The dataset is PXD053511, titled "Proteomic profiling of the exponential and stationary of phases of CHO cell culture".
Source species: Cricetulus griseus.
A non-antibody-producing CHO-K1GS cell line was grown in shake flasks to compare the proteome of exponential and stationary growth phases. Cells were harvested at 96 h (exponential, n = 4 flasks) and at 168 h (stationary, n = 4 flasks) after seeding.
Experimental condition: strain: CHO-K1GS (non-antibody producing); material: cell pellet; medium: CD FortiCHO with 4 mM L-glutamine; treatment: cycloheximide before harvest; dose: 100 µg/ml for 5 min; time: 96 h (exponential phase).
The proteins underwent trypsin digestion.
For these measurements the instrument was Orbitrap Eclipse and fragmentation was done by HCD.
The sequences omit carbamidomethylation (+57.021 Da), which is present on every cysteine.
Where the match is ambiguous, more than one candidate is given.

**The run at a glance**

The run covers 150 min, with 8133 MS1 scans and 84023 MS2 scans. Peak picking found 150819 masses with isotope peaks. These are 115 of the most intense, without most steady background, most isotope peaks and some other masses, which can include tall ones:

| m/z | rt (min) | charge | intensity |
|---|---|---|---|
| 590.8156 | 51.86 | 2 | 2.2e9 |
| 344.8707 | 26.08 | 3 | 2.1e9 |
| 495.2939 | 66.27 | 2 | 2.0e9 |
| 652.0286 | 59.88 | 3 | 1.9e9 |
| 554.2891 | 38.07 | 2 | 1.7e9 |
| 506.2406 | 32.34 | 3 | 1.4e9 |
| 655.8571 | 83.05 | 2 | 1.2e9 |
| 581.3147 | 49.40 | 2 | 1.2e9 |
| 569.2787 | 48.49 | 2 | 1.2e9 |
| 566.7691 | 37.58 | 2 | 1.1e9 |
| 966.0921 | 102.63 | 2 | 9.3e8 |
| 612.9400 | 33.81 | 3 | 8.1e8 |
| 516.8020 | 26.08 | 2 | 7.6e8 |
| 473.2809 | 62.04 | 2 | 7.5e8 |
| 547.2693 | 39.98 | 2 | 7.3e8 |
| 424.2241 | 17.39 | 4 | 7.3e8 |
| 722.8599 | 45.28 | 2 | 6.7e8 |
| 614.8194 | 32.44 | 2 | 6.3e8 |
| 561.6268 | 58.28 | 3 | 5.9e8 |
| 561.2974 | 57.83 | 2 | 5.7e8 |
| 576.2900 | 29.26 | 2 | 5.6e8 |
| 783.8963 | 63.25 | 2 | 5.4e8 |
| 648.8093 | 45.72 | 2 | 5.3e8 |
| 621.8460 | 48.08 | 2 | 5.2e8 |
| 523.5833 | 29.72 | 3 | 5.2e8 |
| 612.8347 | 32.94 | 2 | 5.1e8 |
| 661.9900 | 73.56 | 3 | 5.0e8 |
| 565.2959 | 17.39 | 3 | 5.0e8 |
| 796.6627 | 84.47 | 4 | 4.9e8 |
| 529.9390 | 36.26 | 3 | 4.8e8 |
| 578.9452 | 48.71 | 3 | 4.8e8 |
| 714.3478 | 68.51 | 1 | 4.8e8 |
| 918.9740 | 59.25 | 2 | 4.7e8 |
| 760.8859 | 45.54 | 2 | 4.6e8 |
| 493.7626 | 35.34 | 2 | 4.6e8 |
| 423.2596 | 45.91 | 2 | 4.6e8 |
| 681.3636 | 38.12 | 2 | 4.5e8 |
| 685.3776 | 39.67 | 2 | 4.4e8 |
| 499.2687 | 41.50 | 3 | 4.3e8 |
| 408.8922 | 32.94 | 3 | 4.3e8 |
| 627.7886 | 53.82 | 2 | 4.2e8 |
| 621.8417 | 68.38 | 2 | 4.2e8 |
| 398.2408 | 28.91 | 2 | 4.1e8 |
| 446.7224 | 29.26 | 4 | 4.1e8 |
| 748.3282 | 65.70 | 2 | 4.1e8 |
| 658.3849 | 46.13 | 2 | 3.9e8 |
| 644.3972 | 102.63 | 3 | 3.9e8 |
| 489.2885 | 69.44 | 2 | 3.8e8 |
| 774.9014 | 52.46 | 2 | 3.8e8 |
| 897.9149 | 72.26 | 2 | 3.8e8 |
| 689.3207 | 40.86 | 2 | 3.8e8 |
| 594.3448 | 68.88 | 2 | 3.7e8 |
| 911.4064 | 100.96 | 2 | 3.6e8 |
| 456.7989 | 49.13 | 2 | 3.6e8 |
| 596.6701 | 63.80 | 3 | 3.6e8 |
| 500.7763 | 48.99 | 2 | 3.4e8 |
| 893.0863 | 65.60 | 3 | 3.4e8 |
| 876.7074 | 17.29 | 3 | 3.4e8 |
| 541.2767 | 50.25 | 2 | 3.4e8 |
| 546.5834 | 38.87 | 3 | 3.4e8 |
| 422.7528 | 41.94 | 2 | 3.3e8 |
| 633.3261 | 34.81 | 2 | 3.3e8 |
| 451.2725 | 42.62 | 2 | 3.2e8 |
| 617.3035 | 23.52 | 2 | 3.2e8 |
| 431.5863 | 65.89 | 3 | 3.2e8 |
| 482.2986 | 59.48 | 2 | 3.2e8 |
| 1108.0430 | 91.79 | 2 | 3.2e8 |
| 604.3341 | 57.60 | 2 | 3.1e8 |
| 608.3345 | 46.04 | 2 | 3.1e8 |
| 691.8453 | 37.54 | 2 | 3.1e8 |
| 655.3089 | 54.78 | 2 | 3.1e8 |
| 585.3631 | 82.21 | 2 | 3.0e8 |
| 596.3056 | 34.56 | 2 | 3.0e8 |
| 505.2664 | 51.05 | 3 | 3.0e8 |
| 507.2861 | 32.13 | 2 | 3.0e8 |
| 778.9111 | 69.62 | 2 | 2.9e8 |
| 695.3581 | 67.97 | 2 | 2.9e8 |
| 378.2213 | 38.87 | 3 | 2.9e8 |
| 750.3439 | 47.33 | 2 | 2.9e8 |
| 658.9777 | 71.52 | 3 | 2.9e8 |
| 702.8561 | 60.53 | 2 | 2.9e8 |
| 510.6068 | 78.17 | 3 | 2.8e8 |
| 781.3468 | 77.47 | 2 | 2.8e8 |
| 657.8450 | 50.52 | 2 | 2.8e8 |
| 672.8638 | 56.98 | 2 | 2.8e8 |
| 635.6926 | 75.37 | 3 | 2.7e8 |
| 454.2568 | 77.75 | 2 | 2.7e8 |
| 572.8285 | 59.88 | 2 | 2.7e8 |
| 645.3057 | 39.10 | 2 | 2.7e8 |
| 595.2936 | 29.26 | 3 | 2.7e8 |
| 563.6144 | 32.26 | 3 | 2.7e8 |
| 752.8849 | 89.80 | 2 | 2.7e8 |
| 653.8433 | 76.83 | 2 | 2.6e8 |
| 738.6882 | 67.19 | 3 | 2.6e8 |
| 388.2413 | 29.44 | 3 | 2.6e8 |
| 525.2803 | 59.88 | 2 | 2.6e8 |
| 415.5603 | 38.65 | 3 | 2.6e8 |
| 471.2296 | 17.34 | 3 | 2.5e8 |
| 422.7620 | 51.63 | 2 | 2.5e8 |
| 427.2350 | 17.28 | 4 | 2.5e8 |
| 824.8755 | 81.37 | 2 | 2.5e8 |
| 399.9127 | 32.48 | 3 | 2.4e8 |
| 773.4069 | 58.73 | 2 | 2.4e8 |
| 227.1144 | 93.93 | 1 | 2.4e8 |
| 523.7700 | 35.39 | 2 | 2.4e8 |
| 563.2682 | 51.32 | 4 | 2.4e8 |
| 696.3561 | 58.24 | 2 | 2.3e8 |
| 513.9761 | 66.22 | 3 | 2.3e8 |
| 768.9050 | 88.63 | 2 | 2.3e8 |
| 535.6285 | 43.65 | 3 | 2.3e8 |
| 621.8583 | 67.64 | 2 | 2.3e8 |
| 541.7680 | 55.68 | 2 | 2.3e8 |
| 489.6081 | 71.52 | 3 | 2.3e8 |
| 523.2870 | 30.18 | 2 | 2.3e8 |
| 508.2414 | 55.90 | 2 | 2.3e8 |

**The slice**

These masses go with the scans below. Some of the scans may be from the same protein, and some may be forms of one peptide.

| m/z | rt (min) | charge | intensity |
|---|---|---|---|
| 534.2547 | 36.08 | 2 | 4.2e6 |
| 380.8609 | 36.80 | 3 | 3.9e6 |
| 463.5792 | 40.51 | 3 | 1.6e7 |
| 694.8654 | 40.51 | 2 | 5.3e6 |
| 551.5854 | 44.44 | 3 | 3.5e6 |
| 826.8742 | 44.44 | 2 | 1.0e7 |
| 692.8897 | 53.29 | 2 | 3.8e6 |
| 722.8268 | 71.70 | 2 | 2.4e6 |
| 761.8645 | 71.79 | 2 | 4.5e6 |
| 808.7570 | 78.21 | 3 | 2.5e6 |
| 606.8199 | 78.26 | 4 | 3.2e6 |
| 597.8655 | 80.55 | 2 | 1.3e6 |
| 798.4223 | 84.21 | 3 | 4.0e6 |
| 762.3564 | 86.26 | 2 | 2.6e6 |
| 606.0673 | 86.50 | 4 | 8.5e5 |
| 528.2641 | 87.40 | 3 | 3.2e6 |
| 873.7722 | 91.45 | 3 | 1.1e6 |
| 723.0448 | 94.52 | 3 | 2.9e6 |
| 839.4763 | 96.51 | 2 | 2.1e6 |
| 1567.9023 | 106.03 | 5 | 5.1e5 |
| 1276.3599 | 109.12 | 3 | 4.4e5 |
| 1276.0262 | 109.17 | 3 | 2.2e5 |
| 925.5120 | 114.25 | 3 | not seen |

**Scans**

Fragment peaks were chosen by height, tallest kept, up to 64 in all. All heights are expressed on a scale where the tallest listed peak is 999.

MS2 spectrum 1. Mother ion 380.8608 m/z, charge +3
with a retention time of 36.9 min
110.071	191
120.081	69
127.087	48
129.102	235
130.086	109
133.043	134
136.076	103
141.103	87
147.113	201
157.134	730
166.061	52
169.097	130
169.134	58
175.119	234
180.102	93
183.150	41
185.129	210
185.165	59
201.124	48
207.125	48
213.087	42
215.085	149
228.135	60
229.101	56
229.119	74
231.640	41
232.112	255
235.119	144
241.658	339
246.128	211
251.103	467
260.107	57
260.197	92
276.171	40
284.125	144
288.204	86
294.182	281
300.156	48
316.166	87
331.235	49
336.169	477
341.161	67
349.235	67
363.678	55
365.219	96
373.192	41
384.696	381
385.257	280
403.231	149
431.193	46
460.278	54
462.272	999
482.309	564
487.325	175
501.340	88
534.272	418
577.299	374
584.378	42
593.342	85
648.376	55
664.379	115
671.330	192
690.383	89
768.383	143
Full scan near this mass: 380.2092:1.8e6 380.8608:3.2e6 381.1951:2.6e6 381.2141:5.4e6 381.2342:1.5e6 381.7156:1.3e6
Match: CVLPHMVER [confident, 99%]
Fragment annotation: immonium H (110.071), a1 (133.043), y1 (175.119), a2 (232.112), b2 (260.107), y5 2+ (336.169), b3 (373.192), y6 2+ (384.696), y3 (403.231), y4 (534.272), y5 (671.330), y6 (768.383)
Looks chimeric with: ALDPAFK, charge 2, m/z 381.21; its peaks: y1 (147.113), b2 (185.129), y2 (294.182), b3 (300.156), y3 (365.219), y4 (462.272), y5 (577.299), y6 (690.383)

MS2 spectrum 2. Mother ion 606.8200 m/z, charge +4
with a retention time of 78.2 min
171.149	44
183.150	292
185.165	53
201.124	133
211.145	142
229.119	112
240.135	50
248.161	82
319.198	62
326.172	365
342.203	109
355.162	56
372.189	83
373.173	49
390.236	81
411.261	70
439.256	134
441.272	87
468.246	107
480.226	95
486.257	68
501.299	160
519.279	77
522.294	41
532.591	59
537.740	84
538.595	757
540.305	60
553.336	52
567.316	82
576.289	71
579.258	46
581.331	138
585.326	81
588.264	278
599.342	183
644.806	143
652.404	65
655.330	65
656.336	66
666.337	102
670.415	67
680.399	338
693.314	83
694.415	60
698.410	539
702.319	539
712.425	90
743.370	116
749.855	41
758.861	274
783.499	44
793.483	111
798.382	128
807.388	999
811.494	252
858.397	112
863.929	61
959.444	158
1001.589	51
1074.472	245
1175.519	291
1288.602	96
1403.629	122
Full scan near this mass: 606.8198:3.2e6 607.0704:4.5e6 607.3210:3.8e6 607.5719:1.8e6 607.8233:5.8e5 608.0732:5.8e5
Match: EKDILVLPLDLTDTDSHEAATK [confident, 99%]
Fragment annotation: int(LP-CO) (183.150), int(DI-CO) (201.124), int(LP) (211.145), int(DI) (229.119), b2-H2O (240.135), y2 (248.161), y3 (319.198), int(PLD) (326.172), int(DIL) (342.203), b3-H2O (355.162), y7 2+ (372.189), b3 (373.173), y4 (390.236), int(LPLD) (439.256), int(DILV) (441.272), b4-H2O (468.246), y9 2+ (480.226), b4 (486.257), y5 (519.279), y10 2+ (537.740), y15 3+ (538.595), int(PLDLT) (540.305), y16 3+ (576.289), y11-H2O 2+ (579.258), b5-H2O (581.331), y11 2+ (588.264), b5 (599.342), y12 2+ (644.806), int(PLDLTD) (655.330), y6 (656.336), a6 (670.415), b6-H2O (680.399), y13-H2O 2+ (693.314), b6 (698.410), y13 2+ (702.319), y7 (743.370), y14-H2O 2+ (749.855), y14 2+ (758.861), a7 (783.499), b7-H2O (793.483), y15-H2O 2+ (798.382), y15 2+ (807.388), b7 (811.494), y8 (858.397), y16 2+ (863.929), y9 (959.444), y10 (1074.472), y11 (1175.519), y12 (1288.602), y13 (1403.629)

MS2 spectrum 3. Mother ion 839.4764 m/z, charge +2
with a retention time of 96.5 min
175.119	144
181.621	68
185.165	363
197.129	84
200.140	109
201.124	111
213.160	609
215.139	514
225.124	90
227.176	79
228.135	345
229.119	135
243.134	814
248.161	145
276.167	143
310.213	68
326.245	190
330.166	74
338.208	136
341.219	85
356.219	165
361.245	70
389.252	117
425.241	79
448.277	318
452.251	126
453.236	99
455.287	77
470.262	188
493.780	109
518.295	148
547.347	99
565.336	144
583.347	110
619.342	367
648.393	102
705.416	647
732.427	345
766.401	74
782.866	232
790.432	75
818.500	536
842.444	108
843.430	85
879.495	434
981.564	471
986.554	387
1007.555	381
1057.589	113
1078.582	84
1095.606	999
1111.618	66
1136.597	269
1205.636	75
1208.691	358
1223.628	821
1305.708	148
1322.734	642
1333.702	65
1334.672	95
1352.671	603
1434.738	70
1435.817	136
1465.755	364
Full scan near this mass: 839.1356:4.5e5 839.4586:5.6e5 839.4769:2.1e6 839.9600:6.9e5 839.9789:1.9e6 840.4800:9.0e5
Match: ELINLNYLGTVSLTK [confident, 99%]
Fragment annotation: int(IN-CO) (200.140), int(TV) (201.124), a2 (215.139), b2-H2O (225.124), int(LI) (227.176), int(IN) (228.135), b2 (243.134), y2 (248.161), b3-H2O (338.208), int(LIN) (341.219), b3 (356.219), y3 (361.245), y4 (448.277), b4-H2O (452.251), b4-NH3 (453.236), b4 (470.262), y5 (547.347), b5-H2O (565.336), b5 (583.347), y6 (648.393), y7 (705.416), y8 (818.500), b7-H2O (842.444), b7-NH3 (843.430), y9 (981.564), y10-NH3 (1078.582), y10 (1095.606), y11 (1208.691), y12-NH3 (1305.708), y12 (1322.734), y13 (1435.817)
Looks chimeric with: VLLESEQFLTELTR, charge 2, m/z 839.46; its peaks: y1 (175.119), b2 (213.160), y2 (276.167), b3 (326.245), y3 (389.252), b4 (455.287), y4 (518.295), y5 (619.342), y6 (732.427), y7 (879.495), y8 (1007.555), y9 (1136.597), y10 (1223.628), y11 (1352.671), y12 (1465.755)

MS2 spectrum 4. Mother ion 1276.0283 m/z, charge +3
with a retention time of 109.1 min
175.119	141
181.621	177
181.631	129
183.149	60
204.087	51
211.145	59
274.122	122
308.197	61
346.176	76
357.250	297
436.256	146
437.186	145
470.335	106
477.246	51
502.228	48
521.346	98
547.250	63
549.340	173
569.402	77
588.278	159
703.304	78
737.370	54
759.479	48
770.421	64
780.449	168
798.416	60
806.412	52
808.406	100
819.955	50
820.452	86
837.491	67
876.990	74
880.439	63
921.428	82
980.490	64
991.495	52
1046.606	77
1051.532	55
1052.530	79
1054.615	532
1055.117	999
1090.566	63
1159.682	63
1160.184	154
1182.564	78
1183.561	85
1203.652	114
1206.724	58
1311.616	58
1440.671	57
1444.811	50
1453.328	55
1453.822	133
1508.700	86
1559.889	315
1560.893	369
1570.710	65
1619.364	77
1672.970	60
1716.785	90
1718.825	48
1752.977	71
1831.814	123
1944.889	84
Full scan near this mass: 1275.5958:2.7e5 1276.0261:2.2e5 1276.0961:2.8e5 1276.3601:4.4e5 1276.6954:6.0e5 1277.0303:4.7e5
Match: LSSSFGNLDPFGTGQPLPPLQIPQQTAQHSIVLPLK [probable, 90%]
Fragment annotation: int(PLP) (308.197), y3 (357.250), int(QPLP) (436.256), y4 (470.335), int(PPLQI) (549.340), y5 (569.402), int(PFGTGQ) (588.278), y14 2+ (780.449), b8 (806.412), b9 (921.428), y19 2+ (1054.615), y19 2+ M+1 (1055.117), y21 2+ (1159.682), y21 2+ M+1 (1160.184), y11 (1206.724), y13-H2O (1444.811), y27 2+ (1453.328), y27 2+ M+1 (1453.822), b15 (1508.700), y14 (1559.889), y14 M+1 (1560.893), y15 (1672.970), b17 (1718.825)
Looks chimeric with: LCYVALDFEQEMATAASSSSLEK, charge 2, m/z 1275.60; its peaks: b2 (274.122), b3 (437.186), y7 (737.370), y8 (808.406), y10 (980.490), y11 (1051.532), y12 (1182.564), y13 (1311.616)

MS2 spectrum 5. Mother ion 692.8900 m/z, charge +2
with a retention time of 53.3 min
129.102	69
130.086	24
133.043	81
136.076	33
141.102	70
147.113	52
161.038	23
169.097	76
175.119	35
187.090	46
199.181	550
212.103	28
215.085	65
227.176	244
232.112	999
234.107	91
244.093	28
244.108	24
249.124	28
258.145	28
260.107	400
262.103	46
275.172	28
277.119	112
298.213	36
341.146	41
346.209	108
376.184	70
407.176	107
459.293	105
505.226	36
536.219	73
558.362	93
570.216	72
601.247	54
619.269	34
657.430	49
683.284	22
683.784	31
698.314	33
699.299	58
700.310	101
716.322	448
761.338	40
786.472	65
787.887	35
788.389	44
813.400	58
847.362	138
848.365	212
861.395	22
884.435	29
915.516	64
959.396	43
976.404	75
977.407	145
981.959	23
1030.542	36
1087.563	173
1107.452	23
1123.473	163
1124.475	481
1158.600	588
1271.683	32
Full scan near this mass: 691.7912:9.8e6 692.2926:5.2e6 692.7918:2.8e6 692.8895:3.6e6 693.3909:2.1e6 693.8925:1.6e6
Match: IIAGDEEVVIAQK [confident, 99%]
Fragment annotation: y1-H2O (129.102), y1-NH3 (130.086), y1 (147.113), a2 (199.181), b2 (227.176), int(AGD) (244.093), y2-NH3 (258.145), y2 (275.172), b3 (298.213), y3 (346.209), y4 (459.293), y5 (558.362), y6 (657.430), y7 (786.472), y8 (915.516), y9 (1030.542), y10 (1087.563), y11 (1158.600), y12 (1271.683)
Looks chimeric with: CVFEMPNENDK, charge 2, m/z 691.79; its peaks: b2 (260.107), y3 (376.184), b3 (407.176), y4 (505.226), b4 (536.219), y5 (619.269), y6 (716.322), y7 (847.362), y8 (976.404), y9 (1123.473)

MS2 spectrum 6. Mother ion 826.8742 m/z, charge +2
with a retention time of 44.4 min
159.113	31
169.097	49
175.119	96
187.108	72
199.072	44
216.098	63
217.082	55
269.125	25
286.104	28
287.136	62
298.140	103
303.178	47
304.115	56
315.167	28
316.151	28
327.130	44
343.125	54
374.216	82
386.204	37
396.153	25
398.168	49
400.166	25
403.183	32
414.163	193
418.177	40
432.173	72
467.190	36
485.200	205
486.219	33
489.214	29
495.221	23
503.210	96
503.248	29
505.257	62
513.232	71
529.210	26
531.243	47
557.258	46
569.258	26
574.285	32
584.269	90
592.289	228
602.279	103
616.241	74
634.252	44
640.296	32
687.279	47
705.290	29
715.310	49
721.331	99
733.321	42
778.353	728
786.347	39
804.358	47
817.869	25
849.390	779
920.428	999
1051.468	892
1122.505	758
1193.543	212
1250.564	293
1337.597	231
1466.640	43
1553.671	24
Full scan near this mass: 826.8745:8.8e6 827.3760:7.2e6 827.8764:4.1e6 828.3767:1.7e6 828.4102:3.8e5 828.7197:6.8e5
Match: VSESGAAMAAGESMAQR [confident, 99%]
Fragment annotation: a2 (159.113), b2-H2O (169.097), y1 (175.119), b2 (187.108), int(SE-H2O) (199.072), int(SGA) (216.098), int(SE) (217.082), int(SES-H2O) (286.104), int(SGAA) (287.136), b3-H2O (298.140), y2 (303.178), int(SES) (304.115), b3 (316.151), y3 (374.216), b4 (403.183), int(SMAQ) (418.177), a6 (503.248), y4 (505.257), b6-H2O (513.232), b6 (531.243), a7 (574.285), b7-H2O (584.269), y5 (592.289), b7 (602.279), b8-H2O (715.310), y6 (721.331), b8 (733.321), y7 (778.353), b9-H2O (786.347), b9 (804.358), precursor-H2O 2+ (817.869), y8 (849.390), y9 (920.428), y10 (1051.468), y11 (1122.505), y12 (1193.543), y13 (1250.564), y14 (1337.597), y15 (1466.640), y16 (1553.671)

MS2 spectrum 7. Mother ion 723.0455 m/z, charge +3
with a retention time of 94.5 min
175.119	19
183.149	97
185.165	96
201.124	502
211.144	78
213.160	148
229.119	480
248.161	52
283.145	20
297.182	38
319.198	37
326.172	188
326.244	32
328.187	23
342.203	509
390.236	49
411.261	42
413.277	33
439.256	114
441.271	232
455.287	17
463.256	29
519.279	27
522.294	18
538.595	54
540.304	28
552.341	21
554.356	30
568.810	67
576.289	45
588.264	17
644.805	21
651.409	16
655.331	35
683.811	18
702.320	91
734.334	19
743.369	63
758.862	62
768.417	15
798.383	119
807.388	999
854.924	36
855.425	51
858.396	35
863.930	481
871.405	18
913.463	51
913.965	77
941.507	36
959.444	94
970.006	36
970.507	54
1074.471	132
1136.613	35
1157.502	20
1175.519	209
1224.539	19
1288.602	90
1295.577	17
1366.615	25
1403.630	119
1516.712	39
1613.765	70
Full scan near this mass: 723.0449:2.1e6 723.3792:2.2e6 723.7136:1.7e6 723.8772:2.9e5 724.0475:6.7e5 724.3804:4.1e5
Relative to scan 2, this peptide measures about 257.14 Da lighter. The peaks in common include that scan's y11 2+, y12, y12 2+, y13, y13 2+, y14 2+, y15 2+ and y16 2+. Shifted by that mass: scan 2's b4 to 229.119 (b2 here), b5 to 342.203 (b3 here), b6 to 441.271 (b4 here), b7 to 554.356 (b5 here).
Match: DILVLPLDLTDTDSHEAATK [confident, 99%]
Fragment annotation: int(LP-CO) (183.149), int(LV-CO) (185.165), a2 (201.124), int(LP) (211.144), int(LV) (213.160), b2 (229.119), y2 (248.161), y3 (319.198), int(PLD) (326.172), int(ILV) (326.244), b3 (342.203), y4 (390.236), a4 (413.277), int(LPLD) (439.256), b4 (441.271), y5 (519.279), int(PLDLT) (540.304), b5 (554.356), y11 2+ (588.264), y12 2+ (644.805), b6 (651.409), int(PLDLTD) (655.331), y13 2+ (702.320), y7 (743.369), y14 2+ (758.862), y15-H2O 2+ (798.383), y15 2+ (807.388), y16-H2O 2+ (854.924), y16-H2O 2+ M+1 (855.425), y8 (858.396), y16 2+ (863.930), y17 2+ (913.463), y17 2+ M+1 (913.965), y9 (959.444), y18 2+ (970.006), y18 2+ M+1 (970.507), y10 (1074.471), y11-H2O (1157.502), y11 (1175.519), y12 (1288.602), y13 (1403.630), y14 (1516.712), y15 (1613.765)

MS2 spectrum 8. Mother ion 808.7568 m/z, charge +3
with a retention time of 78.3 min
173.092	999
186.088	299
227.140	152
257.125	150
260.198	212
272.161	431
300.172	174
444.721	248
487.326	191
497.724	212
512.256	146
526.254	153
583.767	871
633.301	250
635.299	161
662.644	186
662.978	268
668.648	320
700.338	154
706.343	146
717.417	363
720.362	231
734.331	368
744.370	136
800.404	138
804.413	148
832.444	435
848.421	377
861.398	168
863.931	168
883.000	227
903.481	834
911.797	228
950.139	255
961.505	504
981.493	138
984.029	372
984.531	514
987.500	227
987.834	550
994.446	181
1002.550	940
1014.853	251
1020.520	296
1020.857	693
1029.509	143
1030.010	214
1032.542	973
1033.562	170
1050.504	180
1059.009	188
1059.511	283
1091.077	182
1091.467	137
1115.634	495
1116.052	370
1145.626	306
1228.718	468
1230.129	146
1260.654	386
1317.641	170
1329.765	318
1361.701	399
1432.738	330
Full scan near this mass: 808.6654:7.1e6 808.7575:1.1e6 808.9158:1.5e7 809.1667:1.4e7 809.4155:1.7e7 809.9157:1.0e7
Match: EKDILVLPLDLTDTDSHEAATK [possible, 60%]
Fragment annotation: b5 2+ (300.172), b15-H2O 2+ (832.444), y16 2+ (863.931), y18-NH3 2+ (961.505)
Looks chimeric with: TAVIDHHNYDVSDLGQHTLIVADTENLLK, charge 4, m/z 808.66; its peaks: b2 (173.092), y2 (260.198), b3 (272.161), y4 (487.326), y6 (717.417), y8 (903.481), y9 (1002.550), y10 (1115.634), y11 (1228.718), y12 (1329.765)

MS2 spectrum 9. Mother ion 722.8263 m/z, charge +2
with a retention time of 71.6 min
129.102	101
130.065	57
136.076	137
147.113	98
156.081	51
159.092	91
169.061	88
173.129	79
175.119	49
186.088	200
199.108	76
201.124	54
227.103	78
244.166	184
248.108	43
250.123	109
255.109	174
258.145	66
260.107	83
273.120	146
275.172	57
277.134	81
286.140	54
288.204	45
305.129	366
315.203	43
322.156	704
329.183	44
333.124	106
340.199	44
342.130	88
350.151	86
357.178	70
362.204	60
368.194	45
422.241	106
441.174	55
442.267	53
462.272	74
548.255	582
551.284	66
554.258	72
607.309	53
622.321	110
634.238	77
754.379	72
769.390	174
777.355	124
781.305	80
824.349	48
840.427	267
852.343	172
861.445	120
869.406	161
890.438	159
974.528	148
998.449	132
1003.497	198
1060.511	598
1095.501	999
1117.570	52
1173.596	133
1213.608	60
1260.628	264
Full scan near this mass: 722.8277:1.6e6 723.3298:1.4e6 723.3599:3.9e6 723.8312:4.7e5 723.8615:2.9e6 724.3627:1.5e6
Match: WYPEDYEFAPK [confident, 99%]
Fragment annotation: y1-H2O (129.102), immonium Y (136.076), y1 (147.113), immonium W (159.092), y2 (244.166), y3 (315.203), a2 (322.156), int(PED) (342.130), b2 (350.151), y4 (462.272), y9 2+ (548.255), int(PEDYE) (634.238), y6 (754.379), int(PEDYEF) (781.305), y7 (869.406), y8 (998.449), y9 (1095.501)
Looks chimeric with: GQSLGYAFAEFQK, charge 2, m/z 723.36; its peaks: b2 (186.088), b3 (273.120), y2 (275.172), y3 (422.241), y4 (551.284), y5 (622.321), y6 (769.390), y7 (840.427), y8 (1003.497), y9 (1060.511), y10 (1173.596), y11 (1260.628)

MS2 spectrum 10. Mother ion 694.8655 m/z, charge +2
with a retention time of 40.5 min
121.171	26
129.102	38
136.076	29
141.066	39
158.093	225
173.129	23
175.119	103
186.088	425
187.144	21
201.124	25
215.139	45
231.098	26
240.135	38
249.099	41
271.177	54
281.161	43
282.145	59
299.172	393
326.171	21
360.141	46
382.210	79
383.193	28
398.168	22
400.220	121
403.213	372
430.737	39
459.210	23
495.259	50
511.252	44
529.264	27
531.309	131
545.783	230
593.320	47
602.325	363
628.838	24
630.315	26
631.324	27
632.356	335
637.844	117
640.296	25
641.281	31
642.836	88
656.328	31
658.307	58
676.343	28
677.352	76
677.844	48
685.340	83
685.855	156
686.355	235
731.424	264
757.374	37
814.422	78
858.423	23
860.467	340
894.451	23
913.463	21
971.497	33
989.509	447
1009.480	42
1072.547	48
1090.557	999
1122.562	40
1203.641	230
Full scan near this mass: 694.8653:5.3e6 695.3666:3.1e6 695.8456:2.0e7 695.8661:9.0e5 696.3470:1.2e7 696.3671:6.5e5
Match: NALTEEVTKPMR [confident, 99%]
Fragment annotation: a2 (158.093), int(VT-CO) (173.129), y1 (175.119), b2 (186.088), int(LT-CO) (187.144), int(VT) (201.124), int(LT) (215.139), int(TE) (231.098), a3 (271.177), b3-H2O (281.161), b3-NH3 (282.145), b3 (299.172), int(TEE) (360.141), b4-H2O (382.210), b4-NH3 (383.193), b4 (400.220), y3 (403.213), y7 2+ (430.737), int(TEEV) (459.210), y8 2+ (495.259), b5-H2O (511.252), b5 (529.264), y4 (531.309), y9 2+ (545.783), y10-H2O 2+ (593.320), y10 2+ (602.325), y11-H2O 2+ (628.838), a6 (630.315), y5 (632.356), y11 2+ (637.844), b6-H2O (640.296), b6-NH3 (641.281), b6 (658.307), precursor-H2O 2+ (685.855), precursor-NH3 2+ (686.355), y6 (731.424), b7 (757.374), b8 (858.423), y7 (860.467), y8-H2O (971.497), y8 (989.509), y9-H2O (1072.547), y9 (1090.557), y10 (1203.641)

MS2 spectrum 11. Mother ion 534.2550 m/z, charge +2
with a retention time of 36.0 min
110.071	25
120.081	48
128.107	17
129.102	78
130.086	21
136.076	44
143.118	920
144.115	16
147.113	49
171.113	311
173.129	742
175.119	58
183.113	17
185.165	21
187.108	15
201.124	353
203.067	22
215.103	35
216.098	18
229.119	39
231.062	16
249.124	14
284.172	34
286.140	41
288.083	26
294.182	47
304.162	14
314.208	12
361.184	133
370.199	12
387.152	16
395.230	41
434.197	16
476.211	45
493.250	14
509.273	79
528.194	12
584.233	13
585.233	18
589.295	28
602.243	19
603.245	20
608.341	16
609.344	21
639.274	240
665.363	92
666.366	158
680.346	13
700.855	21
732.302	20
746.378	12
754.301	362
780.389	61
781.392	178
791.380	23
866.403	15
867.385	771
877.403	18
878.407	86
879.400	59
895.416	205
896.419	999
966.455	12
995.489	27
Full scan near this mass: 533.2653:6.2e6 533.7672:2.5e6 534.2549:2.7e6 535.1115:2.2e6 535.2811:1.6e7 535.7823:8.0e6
Match: no confident match

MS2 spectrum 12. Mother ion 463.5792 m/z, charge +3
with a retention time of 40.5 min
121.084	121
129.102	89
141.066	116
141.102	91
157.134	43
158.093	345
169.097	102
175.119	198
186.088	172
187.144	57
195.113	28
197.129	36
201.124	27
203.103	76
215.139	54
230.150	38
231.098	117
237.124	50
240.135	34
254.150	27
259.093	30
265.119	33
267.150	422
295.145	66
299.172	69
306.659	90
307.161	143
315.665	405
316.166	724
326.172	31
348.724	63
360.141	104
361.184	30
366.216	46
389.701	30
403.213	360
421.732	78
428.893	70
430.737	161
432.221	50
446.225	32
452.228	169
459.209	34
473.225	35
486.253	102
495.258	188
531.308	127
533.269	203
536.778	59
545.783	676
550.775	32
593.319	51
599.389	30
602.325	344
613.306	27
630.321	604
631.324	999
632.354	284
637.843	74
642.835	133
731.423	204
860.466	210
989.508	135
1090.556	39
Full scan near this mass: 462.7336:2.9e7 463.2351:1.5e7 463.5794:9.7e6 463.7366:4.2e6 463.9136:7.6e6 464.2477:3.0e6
Same neutral mass as scan 10, in a different charge state and at about the same time. The peaks in common include scan 10's y7, y7 2+, y8, y8 2+, y9, y9 2+, y10 2+ and y11 2+.
Match: NALTEEVTKPMR [confident, 99%]
Fragment annotation: a2 (158.093), y1 (175.119), b2 (186.088), int(LT-CO) (187.144), int(LT-H2O) (197.129), int(VT) (201.124), int(TE-CO) (203.103), int(LT) (215.139), int(TK) (230.150), int(TE) (231.098), int(EE) (259.093), b3 (299.172), int(TEE) (360.141), y6 2+ (366.216), y3 (403.213), y7-H2O 2+ (421.732), y7 2+ (430.737), int(TEEV) (459.209), int(LTEE) (473.225), y8-H2O 2+ (486.253), y8 2+ (495.258), y4 (531.308), y9-H2O 2+ (536.778), y9 2+ (545.783), y10-H2O 2+ (593.319), y10 2+ (602.325), y5 (632.354), y11 2+ (637.843), y6 (731.423), y7 (860.466), y8 (989.508), y9 (1090.556)

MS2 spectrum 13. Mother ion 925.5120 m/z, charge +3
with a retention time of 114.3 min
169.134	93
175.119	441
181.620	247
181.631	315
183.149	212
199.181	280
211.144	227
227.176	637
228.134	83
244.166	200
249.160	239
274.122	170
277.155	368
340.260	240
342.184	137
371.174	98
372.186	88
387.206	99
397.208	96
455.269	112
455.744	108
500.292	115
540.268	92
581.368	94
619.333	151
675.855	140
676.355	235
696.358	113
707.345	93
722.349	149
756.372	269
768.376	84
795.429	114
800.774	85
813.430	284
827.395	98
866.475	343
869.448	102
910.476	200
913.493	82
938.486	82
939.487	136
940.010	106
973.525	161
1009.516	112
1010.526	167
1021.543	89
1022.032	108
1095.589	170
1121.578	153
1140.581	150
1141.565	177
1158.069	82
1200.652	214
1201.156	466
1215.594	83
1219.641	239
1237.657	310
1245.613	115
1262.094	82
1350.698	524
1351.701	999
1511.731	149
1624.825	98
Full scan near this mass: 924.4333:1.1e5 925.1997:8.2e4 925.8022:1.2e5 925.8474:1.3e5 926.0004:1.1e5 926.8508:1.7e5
Match: not identified
Part of the spectrum fits: LILCPLMAAVTYIDEK, charge 2, m/z 925.50; its peaks: b2 (227.176), b3 (340.260), b4 (500.292), y6 (768.376), y8 (938.486), y9 (1009.516), y12 (1350.698)

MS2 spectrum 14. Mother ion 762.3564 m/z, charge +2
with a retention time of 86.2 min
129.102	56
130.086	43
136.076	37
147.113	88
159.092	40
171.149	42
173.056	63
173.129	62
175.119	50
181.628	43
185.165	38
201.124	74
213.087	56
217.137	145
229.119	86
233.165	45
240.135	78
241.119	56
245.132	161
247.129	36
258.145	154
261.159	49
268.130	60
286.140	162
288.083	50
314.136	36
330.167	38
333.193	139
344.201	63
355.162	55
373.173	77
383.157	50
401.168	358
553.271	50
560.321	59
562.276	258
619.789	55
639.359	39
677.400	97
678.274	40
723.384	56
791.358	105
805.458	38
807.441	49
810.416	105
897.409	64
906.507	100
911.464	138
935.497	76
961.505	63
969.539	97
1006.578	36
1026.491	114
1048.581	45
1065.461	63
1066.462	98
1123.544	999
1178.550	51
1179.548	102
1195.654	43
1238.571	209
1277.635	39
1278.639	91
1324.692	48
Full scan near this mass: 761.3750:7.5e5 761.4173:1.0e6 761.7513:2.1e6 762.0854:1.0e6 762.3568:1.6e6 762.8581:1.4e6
Match: N(deam)GLDPDTSYNIWK [confident, 98%]
Fragment annotation: y1-H2O (129.102), y1-NH3 (130.086), immonium Y (136.076), y1 (147.113), immonium W (159.092), b2 (173.056), int(LD-CO) (201.124), int(DP) (213.087), int(LD) (229.119), a3 (258.145), b3-H2O (268.130), b3 (286.140), int(PDT) (314.136), y2 (333.193), a4 (373.173), b4-H2O (383.157), b4 (401.168), y9-H2O 2+ (553.271), y4 (560.321), y9 2+ (562.276), y10 2+ (619.789), int(PDTSYN) (678.274), y5 (723.384), y6 (810.416), y7 (911.464), y8 (1026.491), y9 (1123.544), y10 (1238.571)

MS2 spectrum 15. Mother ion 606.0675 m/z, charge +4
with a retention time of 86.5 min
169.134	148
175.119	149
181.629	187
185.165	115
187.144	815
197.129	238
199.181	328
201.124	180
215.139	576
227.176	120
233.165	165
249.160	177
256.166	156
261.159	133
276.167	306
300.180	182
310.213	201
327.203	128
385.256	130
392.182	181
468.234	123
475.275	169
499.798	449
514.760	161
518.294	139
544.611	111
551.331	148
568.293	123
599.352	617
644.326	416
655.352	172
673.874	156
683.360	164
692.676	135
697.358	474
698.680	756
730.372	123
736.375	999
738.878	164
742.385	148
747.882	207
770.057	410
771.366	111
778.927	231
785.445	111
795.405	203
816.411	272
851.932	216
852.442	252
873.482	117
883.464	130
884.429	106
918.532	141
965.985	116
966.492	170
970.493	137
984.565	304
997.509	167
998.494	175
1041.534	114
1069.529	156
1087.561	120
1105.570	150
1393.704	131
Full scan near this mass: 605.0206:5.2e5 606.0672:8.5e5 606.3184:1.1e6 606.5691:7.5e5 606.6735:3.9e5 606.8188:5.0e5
Match: LTLYDIAHTPGVAADLS(fo)HIETR [possible, 45%]
Fragment annotation: y1 (175.119), a2 (187.144), b2-H2O (197.129), b2 (215.139), y2 (276.167), b3-H2O (310.213), int(LYD) (392.182), y4 (518.294), y15 3+ (544.611), y16 3+ (568.293), y18 3+ (644.326), y5 (655.352), y13 2+ (697.358), y19 3+ (698.680), y20 3+ (736.375), y14-H2O 2+ (738.878), y14 2+ (747.882), y21 3+ (770.057), y15 2+ (816.411), y16 2+ (851.932), y7 (883.464), y18 2+ (965.985), y18 2+ M+1 (966.492), y8 (998.494), y9 (1069.529), y13 (1393.704)

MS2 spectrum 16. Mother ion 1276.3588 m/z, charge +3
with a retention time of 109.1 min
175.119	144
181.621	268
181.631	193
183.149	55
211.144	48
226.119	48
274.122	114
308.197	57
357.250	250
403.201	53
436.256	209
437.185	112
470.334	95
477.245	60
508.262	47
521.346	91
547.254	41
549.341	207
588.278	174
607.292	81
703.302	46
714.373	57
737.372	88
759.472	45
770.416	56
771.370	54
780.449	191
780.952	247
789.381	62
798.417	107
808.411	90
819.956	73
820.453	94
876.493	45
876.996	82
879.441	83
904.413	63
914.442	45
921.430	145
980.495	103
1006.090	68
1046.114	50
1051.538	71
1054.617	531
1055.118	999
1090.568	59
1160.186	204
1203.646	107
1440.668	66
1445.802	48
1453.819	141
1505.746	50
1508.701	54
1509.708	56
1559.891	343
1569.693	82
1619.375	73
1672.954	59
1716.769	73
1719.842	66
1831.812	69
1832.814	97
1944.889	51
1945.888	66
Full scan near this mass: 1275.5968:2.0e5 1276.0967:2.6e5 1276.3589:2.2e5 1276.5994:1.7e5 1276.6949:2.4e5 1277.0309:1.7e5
Match: LSSSFGNLDPFGTGQPLPPLQIPQQTAQHSIVLPLK via the M+1 peak [unlikely, 35%]; alternatively LSSSFGNLDPFGTGQPLPPLQ(deam)IPQQTAQHSIVLPLK [unlikely, 5%]
Fragment annotation (top candidate): int(PLP) (308.197), y3 (357.250), int(PFGT) (403.201), int(QPLP) (436.256), y4 (470.334), int(PPLQI) (549.341), int(PFGTGQ) (588.278), y14 2+ (780.449), y14 2+ M+1 (780.952), b8-NH3 (789.381), b9-NH3 (904.413), b9 (921.430), y18 2+ (1006.090), y19 2+ (1054.617), y19 2+ M+1 (1055.118), y13-NH3 (1445.802), b15 (1508.701), b15 M+1 (1509.708), y14 (1559.891)

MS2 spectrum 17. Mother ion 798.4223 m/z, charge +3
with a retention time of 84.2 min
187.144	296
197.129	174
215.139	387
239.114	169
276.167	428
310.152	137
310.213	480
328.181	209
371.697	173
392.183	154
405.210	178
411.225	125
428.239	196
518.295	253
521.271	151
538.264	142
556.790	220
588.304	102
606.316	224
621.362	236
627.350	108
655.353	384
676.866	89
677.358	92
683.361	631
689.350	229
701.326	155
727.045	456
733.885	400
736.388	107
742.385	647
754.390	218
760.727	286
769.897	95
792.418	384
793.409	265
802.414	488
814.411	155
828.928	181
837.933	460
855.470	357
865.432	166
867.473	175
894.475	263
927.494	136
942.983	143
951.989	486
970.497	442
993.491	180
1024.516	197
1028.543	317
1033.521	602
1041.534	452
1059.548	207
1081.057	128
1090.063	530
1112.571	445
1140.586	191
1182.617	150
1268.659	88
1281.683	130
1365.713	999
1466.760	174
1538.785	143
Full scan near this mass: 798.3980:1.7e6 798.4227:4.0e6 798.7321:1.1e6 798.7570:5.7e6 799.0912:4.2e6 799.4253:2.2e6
Match: LTLYDIAHTPGVAADLSHIETR [confident, 99%]
Fragment annotation: a2 (187.144), b2-H2O (197.129), b2 (215.139), int(HT) (239.114), y2 (276.167), int(AHT) (310.152), b3-H2O (310.213), y5 2+ (328.181), y6 2+ (371.697), int(LYD) (392.183), y3 (405.210), y7 2+ (428.239), y4 (518.295), y9 2+ (521.271), y10 2+ (556.790), b5-H2O (588.304), b5 (606.316), y5 (655.353), b13 2+ (676.866), y13 2+ (683.361), y19 3+ (689.350), y20 3+ (727.045), y14 2+ (733.885), y6 (742.385), y21 3+ (760.727), b15 2+ (769.897), precursor-H2O 3+ (792.418), y15-H2O 2+ (793.409), y15 2+ (802.414), y16-H2O 2+ (828.928), y16 2+ (837.933), y7 (855.470), y17 2+ (894.475), b8 (927.494), y18-H2O 2+ (942.983), y18 2+ (951.989), y8 (970.497), y9-NH3 (1024.516), b9 (1028.543), y19 2+ (1033.521), y9 (1041.534), b20 2+ (1059.548), y20-H2O 2+ (1081.057), y20 2+ (1090.063), y10 (1112.571), y21 2+ (1140.586), b11 (1182.617), y12 (1268.659), b12 (1281.683), y13 (1365.713), y14 (1466.760), b15 (1538.785)

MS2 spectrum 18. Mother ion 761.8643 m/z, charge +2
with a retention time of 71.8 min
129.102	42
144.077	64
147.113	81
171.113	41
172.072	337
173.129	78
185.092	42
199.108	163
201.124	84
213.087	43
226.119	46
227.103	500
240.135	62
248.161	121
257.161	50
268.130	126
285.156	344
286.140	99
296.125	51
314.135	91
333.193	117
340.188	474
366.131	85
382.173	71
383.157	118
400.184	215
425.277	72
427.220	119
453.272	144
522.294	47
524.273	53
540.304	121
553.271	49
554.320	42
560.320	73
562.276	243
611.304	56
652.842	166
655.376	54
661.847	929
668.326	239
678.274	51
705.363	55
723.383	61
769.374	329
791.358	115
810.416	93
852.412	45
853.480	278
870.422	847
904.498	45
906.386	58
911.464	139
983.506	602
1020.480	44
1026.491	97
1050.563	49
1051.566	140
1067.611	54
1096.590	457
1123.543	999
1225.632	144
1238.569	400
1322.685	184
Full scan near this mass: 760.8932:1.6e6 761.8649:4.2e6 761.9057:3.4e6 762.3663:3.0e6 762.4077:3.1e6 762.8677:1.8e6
Relative to scan 14, the neutral mass is about 0.98 Da lighter. Shared peaks include that scan's y4, y5, y6, y7, y8, y9, y9 2+ and y10. Moved by the same mass: scan 14's b2 to 172.072, b3 to 285.156, b4 to 400.184.
Match: NGLDPDTSYNIWK [confident, 99%]
Fragment annotation: y1-H2O (129.102), a2 (144.077), y1 (147.113), b2 (172.072), a3 (257.161), b3-NH3 (268.130), b3 (285.156), int(GLD) (286.140), int(PDT-H2O) (296.125), int(PDT) (314.135), y2 (333.193), b4-H2O (382.173), b4-NH3 (383.157), b4 (400.184), y9-H2O 2+ (553.271), y4 (560.320), y9 2+ (562.276), int(PDTSYN) (678.274), y5 (723.383), y6 (810.416), y7 (911.464), y8 (1026.491), y9 (1123.543), y10 (1238.569)
Looks chimeric with: LSPELLTTGSFETK, charge 2, m/z 761.91; its peaks: b2 (201.124), y2 (248.161), b4 (427.220), y4 (524.273), b5 (540.304), y5 (611.304), y6 (668.326), y7 (769.374), y8 (870.422), y9 (983.506), y10 (1096.590), y11 (1225.632), y12 (1322.685)

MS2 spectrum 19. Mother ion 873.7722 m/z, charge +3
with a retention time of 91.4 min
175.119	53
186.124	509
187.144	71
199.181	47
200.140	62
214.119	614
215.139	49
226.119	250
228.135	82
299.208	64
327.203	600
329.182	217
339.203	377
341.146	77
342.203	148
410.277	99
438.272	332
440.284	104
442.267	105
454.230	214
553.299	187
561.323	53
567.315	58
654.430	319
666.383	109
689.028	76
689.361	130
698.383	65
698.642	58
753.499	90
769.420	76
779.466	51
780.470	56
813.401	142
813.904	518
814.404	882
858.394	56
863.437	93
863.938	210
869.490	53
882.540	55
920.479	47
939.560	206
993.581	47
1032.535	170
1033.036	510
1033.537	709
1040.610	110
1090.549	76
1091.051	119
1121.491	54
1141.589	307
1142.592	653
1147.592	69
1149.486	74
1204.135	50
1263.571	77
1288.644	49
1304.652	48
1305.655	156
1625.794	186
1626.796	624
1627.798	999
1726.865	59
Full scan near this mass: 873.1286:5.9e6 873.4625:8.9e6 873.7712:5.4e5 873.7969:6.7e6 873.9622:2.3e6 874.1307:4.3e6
Match: unknown
Part of the spectrum fits: NVLLDPQLVPGGGASEMAVAHALTEK, charge 3, m/z 873.13; its peaks: b2 (214.119), b3 (327.203), b4 (440.284), y5 (561.323), y6 (698.383), y7 (769.420), y17 (1625.794)

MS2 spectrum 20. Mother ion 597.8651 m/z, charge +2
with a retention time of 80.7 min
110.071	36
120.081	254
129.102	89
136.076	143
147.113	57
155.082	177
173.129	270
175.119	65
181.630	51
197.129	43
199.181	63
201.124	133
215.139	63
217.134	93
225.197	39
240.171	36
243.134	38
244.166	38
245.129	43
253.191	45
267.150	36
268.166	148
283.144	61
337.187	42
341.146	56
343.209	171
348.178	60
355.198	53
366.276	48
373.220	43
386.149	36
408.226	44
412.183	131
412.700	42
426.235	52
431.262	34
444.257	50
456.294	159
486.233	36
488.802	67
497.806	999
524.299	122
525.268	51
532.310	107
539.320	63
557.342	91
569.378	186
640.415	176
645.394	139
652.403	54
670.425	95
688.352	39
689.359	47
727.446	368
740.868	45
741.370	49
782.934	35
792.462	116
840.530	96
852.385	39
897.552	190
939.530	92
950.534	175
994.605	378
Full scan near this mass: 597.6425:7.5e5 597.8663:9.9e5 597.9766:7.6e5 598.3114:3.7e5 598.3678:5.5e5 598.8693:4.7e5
Match: TVPGLSALLPAR [confident, 99%]
Fragment annotation: int(PG) (155.082), a2 (173.129), y1 (175.119), int(VP) (197.129), b2 (201.124), int(PGL) (268.166), b4-H2O (337.187), y3 (343.209), b4 (355.198), int(PGLSA) (426.235), y4 (456.294), y10-H2O 2+ (488.802), y10 2+ (497.806), int(PGLSAL) (539.320), y5 (569.378), y6 (640.415), y7 (727.446), y8 (840.530), y9 (897.552), y10 (994.605)
Looks chimeric with: DHKDNLEFFLTNLGK, charge 3, m/z 597.64; its peaks: y1 (147.113), y4 (431.262), y5 (532.310), y6 (645.394), y7 (792.462), b7 (852.385), y8 (939.530)

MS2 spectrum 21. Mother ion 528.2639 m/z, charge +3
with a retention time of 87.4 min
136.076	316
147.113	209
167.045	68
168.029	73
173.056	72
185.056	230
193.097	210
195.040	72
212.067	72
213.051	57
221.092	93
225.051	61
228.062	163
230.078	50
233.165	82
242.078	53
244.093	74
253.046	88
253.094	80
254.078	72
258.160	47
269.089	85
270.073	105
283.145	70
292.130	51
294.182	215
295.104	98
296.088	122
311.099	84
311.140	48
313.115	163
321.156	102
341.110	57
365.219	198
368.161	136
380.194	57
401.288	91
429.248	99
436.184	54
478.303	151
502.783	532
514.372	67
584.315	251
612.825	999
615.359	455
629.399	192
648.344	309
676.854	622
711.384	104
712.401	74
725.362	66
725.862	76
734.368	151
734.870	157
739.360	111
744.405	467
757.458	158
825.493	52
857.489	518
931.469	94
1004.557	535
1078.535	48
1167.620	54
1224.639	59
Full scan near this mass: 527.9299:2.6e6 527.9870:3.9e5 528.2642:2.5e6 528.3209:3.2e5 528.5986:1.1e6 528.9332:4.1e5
Match: no peptide assigned

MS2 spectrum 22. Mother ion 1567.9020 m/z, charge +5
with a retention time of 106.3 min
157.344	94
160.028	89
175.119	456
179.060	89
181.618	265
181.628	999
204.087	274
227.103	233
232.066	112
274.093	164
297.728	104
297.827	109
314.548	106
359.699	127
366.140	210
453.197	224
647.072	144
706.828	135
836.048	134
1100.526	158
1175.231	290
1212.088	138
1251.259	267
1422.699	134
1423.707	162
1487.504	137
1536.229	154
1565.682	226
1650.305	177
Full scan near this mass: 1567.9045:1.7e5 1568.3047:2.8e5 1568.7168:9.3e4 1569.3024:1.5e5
Match: no reliable match

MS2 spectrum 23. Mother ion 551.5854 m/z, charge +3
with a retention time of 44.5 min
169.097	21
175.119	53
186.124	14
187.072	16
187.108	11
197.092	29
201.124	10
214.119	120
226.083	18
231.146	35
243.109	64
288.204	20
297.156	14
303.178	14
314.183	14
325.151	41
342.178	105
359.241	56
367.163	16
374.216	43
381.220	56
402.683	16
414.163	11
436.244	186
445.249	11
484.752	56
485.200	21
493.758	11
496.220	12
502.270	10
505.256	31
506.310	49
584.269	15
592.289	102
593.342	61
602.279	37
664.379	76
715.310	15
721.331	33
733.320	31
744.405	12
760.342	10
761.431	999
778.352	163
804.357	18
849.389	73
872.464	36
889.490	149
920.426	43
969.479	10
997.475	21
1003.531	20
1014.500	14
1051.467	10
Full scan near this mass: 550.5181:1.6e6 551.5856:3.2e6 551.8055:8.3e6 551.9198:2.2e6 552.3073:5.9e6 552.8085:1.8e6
The same neutral mass as scan 6, in a different charge state and at about the same time. Recurring here: scan 6's y3, y4, y5, y6, y7, y8, y9 and y10.
Match: VSESGAAMAAGESMAQR [confident, 99%]
Fragment annotation: b2-H2O (169.097), y1 (175.119), b2 (187.108), y2 (303.178), y3 (374.216), y4 (505.256), b7-H2O (584.269), y5 (592.289), b7 (602.279), b8-H2O (715.310), y6 (721.331), b8 (733.320), y7-H2O (760.342), y7 (778.352), b9 (804.357), y8 (849.389), y9 (920.426), y10 (1051.467)

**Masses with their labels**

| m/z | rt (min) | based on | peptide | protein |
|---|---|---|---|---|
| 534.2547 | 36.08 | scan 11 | not assigned | - |
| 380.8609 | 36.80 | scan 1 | CVLPHMVER | Dehydrogenase/reductase 7 (G3IAP8) |
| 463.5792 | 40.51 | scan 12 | NALTEEVTKPMR | Dehydrogenase/reductase 7 (G3IAP8) |
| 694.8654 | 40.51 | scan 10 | NALTEEVTKPMR | Dehydrogenase/reductase 7 (G3IAP8) |
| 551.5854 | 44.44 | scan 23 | VSESGAAMAAGESMAQR | Rexo2 |
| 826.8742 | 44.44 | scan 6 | VSESGAAMAAGESMAQR | Rexo2 |
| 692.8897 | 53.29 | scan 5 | IIAGDEEVVIAQK | Sec31a |
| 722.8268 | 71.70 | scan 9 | WYPEDYEFAPK | Rexo2 |
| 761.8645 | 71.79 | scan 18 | NGLDPDTSYNIWK | Dehydrogenase/reductase 7 (G3IAP8) |
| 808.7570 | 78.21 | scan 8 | EKDILVLPLDLTDTDSHEAATK (uncertain) | Dehydrogenase/reductase 7 (G3IAP8), if the peptide is right |
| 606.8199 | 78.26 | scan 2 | EKDILVLPLDLTDTDSHEAATK | Dehydrogenase/reductase 7 (G3IAP8) |
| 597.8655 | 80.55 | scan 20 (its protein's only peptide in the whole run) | TVPGLSALLPAR | Cmtm3 (rests on one peptide) |
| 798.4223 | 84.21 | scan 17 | LTLYDIAHTPGVAADLSHIETR | Mdh2 |
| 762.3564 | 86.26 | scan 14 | N(deam)GLDPDTSYNIWK | Dehydrogenase/reductase 7 (G3IAP8) |
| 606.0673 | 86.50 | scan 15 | LTLYDIAHTPGVAADLS(fo)HIETR (only a guess) | Mdh2, if the peptide is right |
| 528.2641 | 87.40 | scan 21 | not assigned | - |
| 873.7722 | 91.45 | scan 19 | not assigned | - |
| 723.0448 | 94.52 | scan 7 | DILVLPLDLTDTDSHEAATK | Dehydrogenase/reductase 7 (G3IAP8) |
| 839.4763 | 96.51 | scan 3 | ELINLNYLGTVSLTK | Dehydrogenase/reductase 7 (G3IAP8) |
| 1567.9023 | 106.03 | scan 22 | not assigned | - |
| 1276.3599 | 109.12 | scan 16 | LSSSFGNLDPFGTGQPLPPLQIPQQTAQHSIVLPLK via the M+1 peak (only a guess) | Sec31a, if the peptide is right |
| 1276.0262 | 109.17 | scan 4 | LSSSFGNLDPFGTGQPLPPLQIPQQTAQHSIVLPLK | Sec31a |
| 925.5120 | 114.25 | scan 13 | not assigned | - |

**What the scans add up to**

- Scans 1, 2, 3, 7, 10, 12, 14 and 18: 6 peptides of Dehydrogenase/reductase 7 (LOC100752553, G3IAP8). These scans cover residues 102-123, 157-180, 244-255 and 322-334 of its 338 residues. Scan 8 may belong here too.
- Scans 4 and 5: 2 peptides of Protein transport protein Sec31A (Sec31a, A0A9J7KCA8). These scans cover residues 106-118 and 349-384 of its 1250 residues. Scan 16 may belong here too.
- Scans 6, 9 and 23: 2 peptides of Oligoribonuclease, mitochondrial (Rexo2, G3I230). These scans cover residues 26-42 and 179-189 of its 237 residues.